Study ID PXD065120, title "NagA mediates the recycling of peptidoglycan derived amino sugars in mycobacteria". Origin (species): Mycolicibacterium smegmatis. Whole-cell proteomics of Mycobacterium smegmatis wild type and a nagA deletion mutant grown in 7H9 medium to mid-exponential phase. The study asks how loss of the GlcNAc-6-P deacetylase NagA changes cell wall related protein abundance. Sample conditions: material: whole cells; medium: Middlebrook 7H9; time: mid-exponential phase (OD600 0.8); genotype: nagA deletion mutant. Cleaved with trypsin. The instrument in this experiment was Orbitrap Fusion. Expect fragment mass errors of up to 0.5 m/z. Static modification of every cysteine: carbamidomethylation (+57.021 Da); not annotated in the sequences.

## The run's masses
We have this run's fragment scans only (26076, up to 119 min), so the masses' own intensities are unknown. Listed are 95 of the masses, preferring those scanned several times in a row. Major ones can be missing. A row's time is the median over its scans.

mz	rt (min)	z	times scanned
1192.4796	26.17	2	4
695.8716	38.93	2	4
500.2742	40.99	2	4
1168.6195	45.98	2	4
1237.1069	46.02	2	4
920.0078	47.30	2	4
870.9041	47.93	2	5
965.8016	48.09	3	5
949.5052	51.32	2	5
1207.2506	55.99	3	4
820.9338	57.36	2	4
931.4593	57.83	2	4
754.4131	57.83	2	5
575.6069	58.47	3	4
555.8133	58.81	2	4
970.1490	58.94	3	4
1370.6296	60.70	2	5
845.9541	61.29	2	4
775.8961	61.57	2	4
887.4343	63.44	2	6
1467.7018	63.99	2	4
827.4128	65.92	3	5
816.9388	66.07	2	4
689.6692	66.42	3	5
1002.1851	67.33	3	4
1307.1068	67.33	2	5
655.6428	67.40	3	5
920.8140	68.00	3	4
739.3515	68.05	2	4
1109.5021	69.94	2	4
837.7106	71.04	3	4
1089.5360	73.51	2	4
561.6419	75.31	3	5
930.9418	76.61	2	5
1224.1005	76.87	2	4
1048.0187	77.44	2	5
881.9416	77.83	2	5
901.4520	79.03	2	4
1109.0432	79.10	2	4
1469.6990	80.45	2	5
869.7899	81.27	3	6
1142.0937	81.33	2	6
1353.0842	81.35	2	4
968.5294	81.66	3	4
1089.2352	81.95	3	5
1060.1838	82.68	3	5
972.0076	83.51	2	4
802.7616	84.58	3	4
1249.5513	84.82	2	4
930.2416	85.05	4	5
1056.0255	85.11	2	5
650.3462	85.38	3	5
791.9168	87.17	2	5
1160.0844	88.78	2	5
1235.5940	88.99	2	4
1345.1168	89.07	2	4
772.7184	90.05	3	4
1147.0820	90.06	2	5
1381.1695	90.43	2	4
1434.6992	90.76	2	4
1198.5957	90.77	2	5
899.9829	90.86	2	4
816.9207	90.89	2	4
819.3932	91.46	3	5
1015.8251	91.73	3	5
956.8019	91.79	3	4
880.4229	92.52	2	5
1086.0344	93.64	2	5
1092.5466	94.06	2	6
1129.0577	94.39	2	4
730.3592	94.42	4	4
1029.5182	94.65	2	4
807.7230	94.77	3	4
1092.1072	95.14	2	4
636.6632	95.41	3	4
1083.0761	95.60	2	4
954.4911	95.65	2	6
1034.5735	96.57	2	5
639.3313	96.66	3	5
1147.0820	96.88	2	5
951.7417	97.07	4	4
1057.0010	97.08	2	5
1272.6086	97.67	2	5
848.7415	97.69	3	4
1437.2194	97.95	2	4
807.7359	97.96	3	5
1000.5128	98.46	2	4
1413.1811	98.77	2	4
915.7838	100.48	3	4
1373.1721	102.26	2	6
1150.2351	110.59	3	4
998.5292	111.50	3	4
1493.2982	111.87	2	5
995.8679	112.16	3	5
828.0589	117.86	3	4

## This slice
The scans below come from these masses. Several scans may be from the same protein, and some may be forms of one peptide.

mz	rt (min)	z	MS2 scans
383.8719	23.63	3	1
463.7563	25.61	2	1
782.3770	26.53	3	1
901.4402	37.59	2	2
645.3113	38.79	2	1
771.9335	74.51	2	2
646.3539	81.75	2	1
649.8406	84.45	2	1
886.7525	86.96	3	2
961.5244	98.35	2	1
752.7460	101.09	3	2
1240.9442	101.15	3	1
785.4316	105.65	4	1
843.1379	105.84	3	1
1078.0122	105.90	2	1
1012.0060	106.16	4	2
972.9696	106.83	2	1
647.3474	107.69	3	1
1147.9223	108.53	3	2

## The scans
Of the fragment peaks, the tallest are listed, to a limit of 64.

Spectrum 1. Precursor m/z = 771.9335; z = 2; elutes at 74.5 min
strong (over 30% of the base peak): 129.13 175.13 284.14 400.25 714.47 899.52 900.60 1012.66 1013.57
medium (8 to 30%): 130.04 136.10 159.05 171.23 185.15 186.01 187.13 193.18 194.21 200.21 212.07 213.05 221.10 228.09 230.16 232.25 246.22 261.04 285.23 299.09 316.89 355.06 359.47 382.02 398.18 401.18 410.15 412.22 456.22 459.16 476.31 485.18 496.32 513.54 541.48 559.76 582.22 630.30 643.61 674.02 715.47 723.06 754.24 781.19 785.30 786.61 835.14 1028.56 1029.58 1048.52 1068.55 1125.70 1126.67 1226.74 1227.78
Candidate sequences:
* STQTILNAANAVIAR | near certain, 99%
Source protein: ATP-dependent DNA helicase (pcrA, A0R3N3)
Ion assignments: y10 at 1012.66; y10 13C at 1013.57; b4-H2O at 400.25; y1 at 175.13; b9 at 900.60; y9 at 899.52; y7 at 714.47; y11 at 1125.70; y11 13C at 1126.67; y2 at 246.22; y12 at 1226.74; y2-H2O at 228.09; b11-NH3 at 1068.55; b3-H2O at 299.09

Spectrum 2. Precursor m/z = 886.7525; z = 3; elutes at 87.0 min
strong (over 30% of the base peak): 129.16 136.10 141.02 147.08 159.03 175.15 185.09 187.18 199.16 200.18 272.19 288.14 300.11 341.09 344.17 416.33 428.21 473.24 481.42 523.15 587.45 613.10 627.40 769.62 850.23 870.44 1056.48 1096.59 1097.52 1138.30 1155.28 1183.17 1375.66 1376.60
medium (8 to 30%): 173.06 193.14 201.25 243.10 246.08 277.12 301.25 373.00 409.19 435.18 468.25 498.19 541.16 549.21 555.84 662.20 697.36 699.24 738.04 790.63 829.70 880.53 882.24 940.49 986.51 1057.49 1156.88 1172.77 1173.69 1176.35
Candidate sequences:
* LWTDAGQGELIVGYVADNEHDEAR | very likely, 90%
Source protein: ATP-dependent DNA helicase (pcrA, A0R3N3)
Ion assignments: b2 at 300.11; immonium Y at 136.10; y1 at 175.15; a2 at 272.19; y9 at 1056.48; y7 at 870.44; immonium W at 159.03; y5 at 627.40; y12 13C at 1376.60; y12 at 1375.66; b5 at 587.45; y2 or y4++ at 246.08; b9-H2O at 940.49; y9 13C at 1057.49; b13-H2O++ at 662.20; y13++ at 738.04

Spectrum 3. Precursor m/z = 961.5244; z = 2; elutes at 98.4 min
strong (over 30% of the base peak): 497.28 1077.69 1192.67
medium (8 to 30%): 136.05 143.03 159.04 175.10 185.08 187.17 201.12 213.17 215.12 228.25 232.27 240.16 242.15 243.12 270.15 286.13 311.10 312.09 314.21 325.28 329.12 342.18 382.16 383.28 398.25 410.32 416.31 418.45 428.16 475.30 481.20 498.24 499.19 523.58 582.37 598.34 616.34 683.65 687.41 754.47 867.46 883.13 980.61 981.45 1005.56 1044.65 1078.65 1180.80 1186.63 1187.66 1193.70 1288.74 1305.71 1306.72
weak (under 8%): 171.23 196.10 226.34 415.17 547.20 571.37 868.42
Candidate sequences:
* STVSAAVLDPLLAADPAGPR at M+1 | near certain, 99%
Source protein: TIGR03089 family protein (MSMEG_1823, A0QTF6)
Ion assignments: y5 at 497.28; y11 at 1077.69; y12 at 1192.67; b6-H2O at 499.19; y11 13C at 1078.65; y13 at 1305.71; y5 13C at 498.24; y3 at 329.12; b7-H2O at 598.34; y13 13C at 1306.72; y1 at 175.10; y10 at 980.61; b7 at 616.34; b5-H2O at 428.16; y3-H2O at 311.10; y12 13C at 1193.70; y13-NH3 at 1288.74; y9 at 867.46; b3-H2O at 270.15; y8 at 754.47; y4-H2O at 382.16; b2-H2O at 171.23

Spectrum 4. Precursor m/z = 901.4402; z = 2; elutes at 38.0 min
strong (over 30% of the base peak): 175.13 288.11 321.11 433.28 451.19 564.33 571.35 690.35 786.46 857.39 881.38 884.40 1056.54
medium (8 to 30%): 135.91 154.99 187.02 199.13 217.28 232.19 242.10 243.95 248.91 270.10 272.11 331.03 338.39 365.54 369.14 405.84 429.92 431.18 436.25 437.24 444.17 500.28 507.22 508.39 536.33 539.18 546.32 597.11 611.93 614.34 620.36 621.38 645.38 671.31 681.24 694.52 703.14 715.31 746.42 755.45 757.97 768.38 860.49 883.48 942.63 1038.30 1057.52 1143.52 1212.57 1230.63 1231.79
Candidate sequences:
* ADGSLQSSPVTGGVDAQGR | near certain, 99%
Source protein: Pyridoxamine 5'-phosphate oxidase-related FMN-binding protein (MSMEI_6313, I7GGH2)
Ion assignments: y1 at 175.13; y11 at 1056.54; y13 at 1230.63; y4 at 431.18; y11 13C at 1057.52; b4 at 331.03; b2 at 187.02; b8 at 746.42; y9 at 860.49; b5 at 444.17; y5 at 546.32; y2 at 232.19; y13-H2O at 1212.57; y12 at 1143.52; b3 at 243.95; y6 at 645.38; y13 13C at 1231.79

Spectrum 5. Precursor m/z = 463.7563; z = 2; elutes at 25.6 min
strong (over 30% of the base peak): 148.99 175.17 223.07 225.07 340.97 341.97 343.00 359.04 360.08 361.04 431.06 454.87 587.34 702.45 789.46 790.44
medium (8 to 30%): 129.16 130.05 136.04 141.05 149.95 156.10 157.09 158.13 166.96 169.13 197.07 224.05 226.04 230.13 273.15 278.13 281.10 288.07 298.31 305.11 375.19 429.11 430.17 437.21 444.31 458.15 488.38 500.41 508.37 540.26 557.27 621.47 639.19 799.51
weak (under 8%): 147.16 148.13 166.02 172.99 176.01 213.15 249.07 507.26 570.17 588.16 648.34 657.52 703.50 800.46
Candidate sequences:
* HSDSLVLR | near certain, 99%
Source protein: amidase (MSMEI_2437, I7FBM2)
Ion assignments: y7 at 789.46; y1 at 175.17; y5 at 587.34; b2 at 225.07; parent-H2O++ at 454.87; y6 at 702.45; y7 13C at 790.44; y2 at 288.07; y1-NH3 at 158.13; y4 at 500.41; b6 at 639.19; a2 at 197.07; b5 at 540.26; y6 13C at 703.50; y5 13C at 588.16

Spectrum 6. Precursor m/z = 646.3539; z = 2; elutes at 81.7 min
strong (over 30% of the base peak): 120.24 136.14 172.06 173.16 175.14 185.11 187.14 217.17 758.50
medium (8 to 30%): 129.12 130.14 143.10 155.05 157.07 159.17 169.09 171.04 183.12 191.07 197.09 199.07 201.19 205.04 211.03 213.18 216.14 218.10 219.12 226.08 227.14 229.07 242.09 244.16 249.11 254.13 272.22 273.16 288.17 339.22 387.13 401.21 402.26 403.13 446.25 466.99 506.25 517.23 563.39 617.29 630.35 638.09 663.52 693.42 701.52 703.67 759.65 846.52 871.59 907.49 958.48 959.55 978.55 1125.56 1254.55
Candidate sequences:
* FGESIGALASAIR | near certain, 99%
Source protein: RecBCD enzyme subunit RecD (recD, A0QS28)
Ion assignments: y8 at 758.50; y1 at 175.14; b2-H2O at 187.14; y7 at 701.52; y1-H2O at 157.07; y8 13C at 759.65; b4-H2O at 403.13; y6 at 630.35; b2 at 205.04; y9 at 871.59; y2 at 288.17; y10 at 958.48; y4 at 446.25; b9 at 846.52; y5 at 517.23; a5 at 506.25

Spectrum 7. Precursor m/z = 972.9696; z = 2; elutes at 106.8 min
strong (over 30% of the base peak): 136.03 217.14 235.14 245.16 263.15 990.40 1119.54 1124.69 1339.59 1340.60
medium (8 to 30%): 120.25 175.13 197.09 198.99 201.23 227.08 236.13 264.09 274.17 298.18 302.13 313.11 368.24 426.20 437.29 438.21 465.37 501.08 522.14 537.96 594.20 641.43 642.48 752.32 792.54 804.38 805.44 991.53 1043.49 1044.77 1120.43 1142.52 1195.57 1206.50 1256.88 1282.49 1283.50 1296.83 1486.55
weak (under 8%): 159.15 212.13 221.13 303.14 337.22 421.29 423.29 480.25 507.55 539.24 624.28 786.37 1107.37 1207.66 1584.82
Candidate sequences:
* VYVPFGYEWYGYFVR | near certain, 99%
Source protein: proline dehydrogenase (MSMEI_4989, I7FRM7)
Ion assignments: a2 at 235.14; b2 at 263.15; y10 at 1339.59; immonium Y at 136.03; y10 13C at 1340.60; y7 at 990.40; b2-H2O at 245.16; y8 at 1119.54; y5 at 641.43; y7 13C at 991.53; y6 at 804.38; y1 at 175.13; y8 13C at 1120.43; y12++ at 792.54; y9 at 1282.49; y9 13C at 1283.50; y2 at 274.17; immonium F at 120.25; y11 at 1486.55; immonium W at 159.15; y3 at 421.29; y5-NH3 at 624.28; y6-H2O at 786.37

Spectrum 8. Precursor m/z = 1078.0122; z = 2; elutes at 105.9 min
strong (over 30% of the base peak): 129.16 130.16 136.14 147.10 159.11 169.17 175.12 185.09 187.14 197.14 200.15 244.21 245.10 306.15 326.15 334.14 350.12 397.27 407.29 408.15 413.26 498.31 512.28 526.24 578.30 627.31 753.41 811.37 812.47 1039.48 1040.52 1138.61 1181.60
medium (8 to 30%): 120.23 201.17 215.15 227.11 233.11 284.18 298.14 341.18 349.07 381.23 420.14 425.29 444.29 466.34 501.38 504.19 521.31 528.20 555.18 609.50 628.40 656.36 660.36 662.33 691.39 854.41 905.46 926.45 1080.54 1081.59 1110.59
Candidate sequences:
* EMSPVEATQAALDAIDSYDK at M+1 | very likely, 90%
* FWYDEYLVNAYIGNYPK | long shot, 5%
Source protein: amidase (MSMEI_2437, I7FBM2)
Ion assignments (top candidate): immonium Y at 136.14; y5 at 627.31; y1-H2O at 129.16; y9 at 1039.48; y1 at 147.10; y4 at 512.28; y9 13C at 1040.52; b5-H2O at 526.24; y11 at 1181.60; y7 at 811.37; y8 at 926.45; y5 13C at 628.40; y3 at 425.29; a2 at 233.11; y10 at 1110.59

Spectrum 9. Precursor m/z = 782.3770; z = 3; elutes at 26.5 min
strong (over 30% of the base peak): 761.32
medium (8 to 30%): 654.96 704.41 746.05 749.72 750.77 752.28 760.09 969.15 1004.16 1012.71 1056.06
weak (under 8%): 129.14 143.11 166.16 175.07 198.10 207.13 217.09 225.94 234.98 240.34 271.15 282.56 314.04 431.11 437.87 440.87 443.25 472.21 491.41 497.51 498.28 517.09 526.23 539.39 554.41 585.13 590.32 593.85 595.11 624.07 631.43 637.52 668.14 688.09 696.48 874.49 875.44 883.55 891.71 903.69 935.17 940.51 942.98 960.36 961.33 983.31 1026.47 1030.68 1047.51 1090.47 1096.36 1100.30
Candidate sequences:
* M[Oxidation]SSSGGGGIGFGSPRPSPNRPGGGR | near certain, 99%
Source protein: ATP-dependent DNA helicase (pcrA, A0R3N3)
Ion assignments: y15-H2O++ or y15-NH3++ at 761.32; y22++ at 1012.71; y21++ at 969.15; y23++ at 1056.06; y23+++ at 704.41; y5 at 443.25; y1 at 175.07; b2 at 234.98; y20++ at 940.51; b2-H2O at 217.09; a2 at 207.13; y18++ at 883.55

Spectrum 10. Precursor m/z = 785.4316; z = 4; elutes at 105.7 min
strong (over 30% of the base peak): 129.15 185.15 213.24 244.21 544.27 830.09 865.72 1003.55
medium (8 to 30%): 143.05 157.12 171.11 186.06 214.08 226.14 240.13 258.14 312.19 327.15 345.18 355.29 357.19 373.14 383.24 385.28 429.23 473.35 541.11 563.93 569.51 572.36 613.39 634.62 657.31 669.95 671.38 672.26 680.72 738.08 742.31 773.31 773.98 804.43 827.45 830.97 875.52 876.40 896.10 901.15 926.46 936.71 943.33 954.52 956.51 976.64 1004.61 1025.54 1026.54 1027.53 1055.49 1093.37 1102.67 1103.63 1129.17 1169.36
Candidate sequences:
* IVVAADADKAALEAAALADEKVQAFLAGATPK | near certain, 99%
Source protein: Leucine--tRNA ligase (leuS, A0R7H5)
Ion assignments: b2 at 213.24; a2 at 185.15; y2 at 244.21; y16++ at 830.09; y1-H2O at 129.15; y6 at 544.27; y10 at 1003.55; y17++ at 865.72; y11 at 1102.67; b13++ at 634.62; b3 at 312.19; y9 at 875.52; b11 at 1025.54; y5 at 473.35; b14++ at 669.95; y7 at 657.31; y18++ at 901.15; y11 13C at 1103.63; a4 at 355.29; y2-H2O at 226.14; y8 at 804.43; y3 at 345.18; b4 at 383.24; y22++ at 1093.37; b11 13C at 1026.54; y10 13C at 1004.61; y27+++ at 896.10; y19++ at 936.71; y14++ at 738.08; b10 at 954.52; y3-H2O at 327.15; y9 13C at 876.40

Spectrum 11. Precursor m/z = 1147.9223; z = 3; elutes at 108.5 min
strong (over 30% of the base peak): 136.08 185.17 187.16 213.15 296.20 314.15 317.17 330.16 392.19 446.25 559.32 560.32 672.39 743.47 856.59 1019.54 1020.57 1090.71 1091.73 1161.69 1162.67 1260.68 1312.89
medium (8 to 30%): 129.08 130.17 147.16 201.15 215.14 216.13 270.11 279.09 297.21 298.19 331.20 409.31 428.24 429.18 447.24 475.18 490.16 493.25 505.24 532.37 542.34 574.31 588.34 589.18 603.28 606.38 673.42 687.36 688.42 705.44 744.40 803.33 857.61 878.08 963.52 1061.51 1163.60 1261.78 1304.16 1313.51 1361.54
Candidate sequences:
* LVTIDYLGEDTTSKEDADNTVAAYLALLEGLK | near certain, 99%
Source protein: proline dehydrogenase (MSMEI_4989, I7FRM7)
Ion assignments: a2 at 185.17; b2 at 213.15; y11 at 1161.69; b3-H2O at 296.20; b3 at 314.15; y7 at 743.47; y11 13C at 1162.67; y5 at 559.32; y10 at 1090.71; y8 at 856.59; y6 at 672.39; y4 at 446.25; y3 at 317.17; y9 at 1019.54; y25++ at 1312.89; y12 at 1260.68; immonium Y at 136.08; y7 13C at 744.40; b5 at 542.34; y1-H2O at 129.08; b6-H2O at 687.36; y8 13C at 857.61; y6 13C at 673.42; y1 at 147.16; y4-H2O at 428.24; y12 13C at 1261.78; y20++ at 1061.51; y4 13C at 447.24; b4-H2O at 409.31; b6 at 705.44

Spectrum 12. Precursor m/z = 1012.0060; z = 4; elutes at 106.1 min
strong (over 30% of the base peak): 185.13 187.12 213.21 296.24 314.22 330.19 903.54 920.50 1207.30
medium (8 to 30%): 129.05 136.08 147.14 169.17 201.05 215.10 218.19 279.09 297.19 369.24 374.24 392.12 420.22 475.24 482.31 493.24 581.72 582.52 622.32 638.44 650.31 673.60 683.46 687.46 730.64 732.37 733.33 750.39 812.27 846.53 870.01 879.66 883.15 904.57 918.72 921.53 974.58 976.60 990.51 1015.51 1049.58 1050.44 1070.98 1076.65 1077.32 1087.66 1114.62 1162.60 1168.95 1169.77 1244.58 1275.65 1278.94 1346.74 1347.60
Relative to scan 11, the neutral mass is about 603.25 Da heavier. Shared peaks include that scan's b2, b3 and y1. Moved by the same mass: scan 11's y3 to 920.50 (y9 here), y4 to 1049.58 (y10 here), y5 to 1162.60 (y11 here), y6 to 1275.65 (y12 here), y7 to 1346.74 (y13 here).
Candidate sequences:
* LVTIDYLGEDTTSKEDADNTVAAYLALLEGLKSDSDAK | near certain, 99%
Source protein: proline dehydrogenase (MSMEI_4989, I7FRM7)
Ion assignments: a2 at 185.13; b2 at 213.21; b3-H2O at 296.24; y34+++ at 1207.30; b3 at 314.22; y9 at 920.50; y2 at 218.19; y10 at 1049.58; y12 at 1275.65; y31+++ at 1076.65; y11 at 1162.60; immonium Y at 136.08; y17++ at 883.15; y1 at 147.14; y6 at 622.32; y4 at 420.22; y14++ at 730.64; y13 at 1346.74; y10 13C at 1050.44; a9 or y28+++ at 976.60; y7 at 750.39; y9 13C at 921.53; b6-H2O at 687.46; y7-H2O or y21+++ at 732.37; y13 13C at 1347.60; y12++ at 638.44

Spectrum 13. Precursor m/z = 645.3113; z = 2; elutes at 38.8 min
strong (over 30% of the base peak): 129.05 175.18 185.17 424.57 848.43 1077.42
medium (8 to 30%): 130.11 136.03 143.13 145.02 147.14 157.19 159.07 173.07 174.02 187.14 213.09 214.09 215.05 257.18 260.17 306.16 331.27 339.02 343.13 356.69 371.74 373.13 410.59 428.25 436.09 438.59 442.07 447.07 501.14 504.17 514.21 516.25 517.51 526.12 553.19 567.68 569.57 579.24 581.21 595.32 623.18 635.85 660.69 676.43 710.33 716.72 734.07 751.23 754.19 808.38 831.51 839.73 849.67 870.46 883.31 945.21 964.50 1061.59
Candidate sequences:
* VLDNPGDSVSMR | near certain, 99%
Source protein: ATP-dependent DNA helicase (pcrA, A0R3N3)
Ion assignments: y8 at 848.43; a2 at 185.17; y8++ at 424.57; y1 at 175.18; y10 at 1077.42; b4 at 442.07; y5 at 579.24; b2 at 213.09; y7 at 751.23; y2 at 306.16

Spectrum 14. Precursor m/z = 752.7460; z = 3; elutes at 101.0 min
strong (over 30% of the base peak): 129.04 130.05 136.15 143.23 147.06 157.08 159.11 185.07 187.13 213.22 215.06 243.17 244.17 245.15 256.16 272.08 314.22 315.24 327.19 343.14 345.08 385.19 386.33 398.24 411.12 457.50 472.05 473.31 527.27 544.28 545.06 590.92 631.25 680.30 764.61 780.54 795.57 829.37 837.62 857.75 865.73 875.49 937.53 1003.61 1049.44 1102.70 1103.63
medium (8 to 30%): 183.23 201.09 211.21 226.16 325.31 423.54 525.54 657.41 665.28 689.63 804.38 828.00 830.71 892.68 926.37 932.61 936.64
Compared with scan 10, the neutral mass is about 882.48 Da lighter. The peaks in common include scan 10's y6, y7, y8, y9, y10, y11, y17++ and y19++.
Candidate sequences:
* AALEAAALADEKVQAFLAGATPK | near certain, 99%
Source protein: Leucine--tRNA ligase (leuS, A0R7H5)
Ion assignments: y2 at 244.17; b6 at 527.27; y10 at 1003.61; y9 at 875.49; y3 at 345.08; b3 at 256.16; b4 at 385.19; y17++ at 865.73; y13++ at 680.30; y5 at 473.31; y1 at 147.06; y6 at 544.28; y11 at 1102.70; y7 at 657.41; b18++ at 892.68; y19++ at 936.64; y8 at 804.38; y2-H2O at 226.16

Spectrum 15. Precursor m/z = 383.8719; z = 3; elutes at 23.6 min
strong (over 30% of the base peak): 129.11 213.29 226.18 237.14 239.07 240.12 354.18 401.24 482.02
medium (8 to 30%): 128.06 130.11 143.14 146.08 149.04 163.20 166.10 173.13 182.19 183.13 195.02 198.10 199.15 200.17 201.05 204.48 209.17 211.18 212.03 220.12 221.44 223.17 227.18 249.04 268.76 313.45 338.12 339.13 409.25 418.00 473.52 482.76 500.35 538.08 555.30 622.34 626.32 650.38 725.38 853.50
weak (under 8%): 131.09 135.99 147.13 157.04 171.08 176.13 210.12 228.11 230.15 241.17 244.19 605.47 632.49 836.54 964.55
Candidate sequences:
* VHGDQIVPER | near certain, 99%
Source protein: TIGR03089 family protein (MSMEG_1823, A0QTF6)
Ion assignments: y3 at 401.24; b2 at 237.14; b4 at 409.25; y4 at 500.35; b6 at 650.38; a2 at 209.17; y1-H2O at 157.04

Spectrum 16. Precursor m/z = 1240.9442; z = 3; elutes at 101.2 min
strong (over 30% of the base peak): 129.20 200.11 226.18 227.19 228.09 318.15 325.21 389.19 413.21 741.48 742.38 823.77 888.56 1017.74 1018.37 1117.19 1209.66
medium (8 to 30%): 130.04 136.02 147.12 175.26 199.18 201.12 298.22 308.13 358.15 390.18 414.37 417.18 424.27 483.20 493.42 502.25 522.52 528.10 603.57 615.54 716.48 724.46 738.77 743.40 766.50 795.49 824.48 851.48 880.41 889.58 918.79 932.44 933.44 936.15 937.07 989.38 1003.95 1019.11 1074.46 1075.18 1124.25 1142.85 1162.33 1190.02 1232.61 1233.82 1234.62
Candidate sequences:
* LGHDTSLAHGPFPEADPQYLVEDTIEFPVQVNGK | very likely, 90%
Source protein: Leucine--tRNA ligase (leuS, A0R7H5)
Ion assignments: y7 at 741.48; b19++ or y9 at 1017.74; b16++ at 823.77; y7 13C at 742.38; y3 at 318.15; y8 at 888.56; y1-H2O at 129.20; b12 at 1233.82; b9 at 932.44; y4 at 417.18; b18++ at 936.15; b20++ at 1074.46; y1 at 147.12; b3 at 308.13; b12 13C at 1234.62; b8 at 795.49; immonium Y at 136.02; y8 13C at 889.58; b9 13C at 933.44; b10 at 989.38; b7 or y7-NH3 at 724.46

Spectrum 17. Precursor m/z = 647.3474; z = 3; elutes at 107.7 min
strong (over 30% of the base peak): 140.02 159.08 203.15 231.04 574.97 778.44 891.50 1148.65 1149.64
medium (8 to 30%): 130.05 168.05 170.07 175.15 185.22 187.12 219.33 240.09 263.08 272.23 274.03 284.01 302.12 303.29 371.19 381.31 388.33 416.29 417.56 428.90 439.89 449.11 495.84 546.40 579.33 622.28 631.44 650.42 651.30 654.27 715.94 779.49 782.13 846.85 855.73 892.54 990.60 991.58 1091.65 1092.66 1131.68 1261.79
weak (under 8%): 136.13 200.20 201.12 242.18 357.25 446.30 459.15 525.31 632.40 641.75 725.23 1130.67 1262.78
Candidate sequences:
* TEFDWLGTVLQAYLKR | near certain, 99%
Source protein: proline dehydrogenase (MSMEI_4989, I7FRM7)
Ion assignments: a2 at 203.15; b2 at 231.04; immonium W at 159.08; y10 at 1148.65; y7 at 891.50; y6 at 778.44; y10 13C at 1149.64; y10++ at 574.97; y5 at 650.42; y14++ at 855.73; y8 at 990.60; y1 at 175.15; y11++ at 631.44; y7 13C at 892.54; y9++ at 546.40; y4 at 579.33; y9 at 1091.65; y6 13C at 779.49; y8 13C at 991.58; y11 at 1261.79; y3 at 416.29; y13++ at 782.13; y9 13C at 1092.66; y10-NH3 at 1131.68; y8++ at 495.84; y7++ at 446.30; b9++ at 525.31; y10-H2O at 1130.67; y11 13C at 1262.78; immonium Y at 136.13

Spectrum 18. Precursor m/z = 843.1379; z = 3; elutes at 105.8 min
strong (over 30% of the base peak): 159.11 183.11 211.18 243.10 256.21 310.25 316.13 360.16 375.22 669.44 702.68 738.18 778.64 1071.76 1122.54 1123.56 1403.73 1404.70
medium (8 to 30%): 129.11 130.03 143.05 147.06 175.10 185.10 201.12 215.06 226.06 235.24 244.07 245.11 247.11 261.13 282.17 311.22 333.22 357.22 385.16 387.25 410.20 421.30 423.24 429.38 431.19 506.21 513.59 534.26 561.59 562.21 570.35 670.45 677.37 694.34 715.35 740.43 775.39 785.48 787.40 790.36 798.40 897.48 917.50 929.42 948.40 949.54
Candidate sequences:
* AAIEPLVLM[Oxidation]VAPLAPHLAEELWK | near certain, 99%
Source protein: Leucine--tRNA ligase (leuS, A0R7H5)
Ion assignments: y9 at 1122.54; b3 at 256.21; immonium W at 159.11; y12++ at 702.68; y12 at 1403.73; y9 13C at 1123.56; y13++ at 738.18; y12 13C at 1404.70; y6 at 775.39; b2 at 143.05; y2 at 333.22; b4 at 385.16; a4 at 357.22; y1 at 147.06; y16++ at 917.50; y19+++ at 715.35; y8++ at 513.59; y1-NH3 at 130.03; y1-H2O at 129.11; b7 at 694.34; y14++ at 787.40

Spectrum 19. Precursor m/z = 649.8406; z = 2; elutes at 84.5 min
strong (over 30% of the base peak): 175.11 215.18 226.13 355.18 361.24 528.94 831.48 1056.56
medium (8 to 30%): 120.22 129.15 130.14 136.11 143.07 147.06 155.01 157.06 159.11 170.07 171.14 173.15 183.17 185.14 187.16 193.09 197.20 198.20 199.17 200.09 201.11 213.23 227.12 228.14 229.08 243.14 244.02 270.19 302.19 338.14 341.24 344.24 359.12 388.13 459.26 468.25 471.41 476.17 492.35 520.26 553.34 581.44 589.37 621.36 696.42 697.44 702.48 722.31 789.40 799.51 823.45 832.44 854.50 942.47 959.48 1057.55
Candidate sequences:
* EIPQELIDWR | near certain, 99%
Source protein: ATP-dependent DNA helicase (pcrA, A0R3N3)
Ion assignments: y2 at 361.24; a2 at 215.18; y6 at 831.48; y1 at 175.11; y8++ at 528.94; y8 at 1056.56; immonium W at 159.11; y5 at 702.48; y7 at 959.48; b7 at 823.45; y6 13C at 832.44; y4 at 589.37; b2 at 243.14; b4 at 468.25; y3 at 476.17; y7-NH3 at 942.47; y3-NH3 at 459.26; y8 13C at 1057.55

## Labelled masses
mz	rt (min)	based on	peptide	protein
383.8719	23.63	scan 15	VHGDQIVPER	TIGR03089 family protein (A0QTF6)
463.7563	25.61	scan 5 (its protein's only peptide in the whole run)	HSDSLVLR	amidase (I7FBM2) (rests on one peptide)
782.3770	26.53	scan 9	M[Oxidation]SSSGGGGIGFGSPRPSPNRPGGGR	pcrA
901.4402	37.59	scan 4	ADGSLQSSPVTGGVDAQGR	Pyridoxamine 5'-phosphate oxidase-related FMN-binding protein (I7GGH2)
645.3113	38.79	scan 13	VLDNPGDSVSMR	pcrA
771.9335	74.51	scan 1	STQTILNAANAVIAR	pcrA
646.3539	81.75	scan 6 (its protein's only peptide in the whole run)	FGESIGALASAIR	recD (rests on one peptide)
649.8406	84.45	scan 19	EIPQELIDWR	pcrA
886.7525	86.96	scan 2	LWTDAGQGELIVGYVADNEHDEAR	pcrA
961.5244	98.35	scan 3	STVSAAVLDPLLAADPAGPR at M+1	TIGR03089 family protein (A0QTF6)
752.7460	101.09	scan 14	AALEAAALADEKVQAFLAGATPK	leuS
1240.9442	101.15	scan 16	LGHDTSLAHGPFPEADPQYLVEDTIEFPVQVNGK	leuS
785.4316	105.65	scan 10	IVVAADADKAALEAAALADEKVQAFLAGATPK	leuS
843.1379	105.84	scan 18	AAIEPLVLM[Oxidation]VAPLAPHLAEELWK	leuS
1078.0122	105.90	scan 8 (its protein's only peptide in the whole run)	EMSPVEATQAALDAIDSYDK at M+1	amidase (I7FBM2) (rests on one peptide)
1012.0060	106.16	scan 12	LVTIDYLGEDTTSKEDADNTVAAYLALLEGLKSDSDAK	proline dehydrogenase (I7FRM7)
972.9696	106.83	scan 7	VYVPFGYEWYGYFVR	proline dehydrogenase (I7FRM7)
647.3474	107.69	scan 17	TEFDWLGTVLQAYLKR	proline dehydrogenase (I7FRM7)
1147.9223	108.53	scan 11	LVTIDYLGEDTTSKEDADNTVAAYLALLEGLK	proline dehydrogenase (I7FRM7)

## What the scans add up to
- Scans 1, 2, 9, 13 and 19: 5 peptides of ATP-dependent DNA helicase (pcrA, A0R3N3). These scans cover residues 309-323, 332-355, 422-433, 678-687 and 702-726 of its 783 residues.
- Scans 3 and 15: 2 peptides of TIGR03089 family protein (MSMEG_1823, A0QTF6). These scans cover residues 2-21 and 143-152 of its 234 residues.
- Scans 5 and 8: 2 peptides of amidase (MSMEI_2437, I7FBM2). These scans cover residues 16-35 and 436-443 of its 467 residues.
- Scans 7, 11, 12 and 17: 4 peptides of proline dehydrogenase (MSMEI_4989, I7FRM7). These scans cover residues 60-97, 162-177 and 283-297 of its 317 residues.
- Scans 10, 14, 16 and 18: 4 peptides of Leucine--tRNA ligase (leuS, A0R7H5). These scans cover residues 846-868, 870-903 and 908-939 of its 953 residues.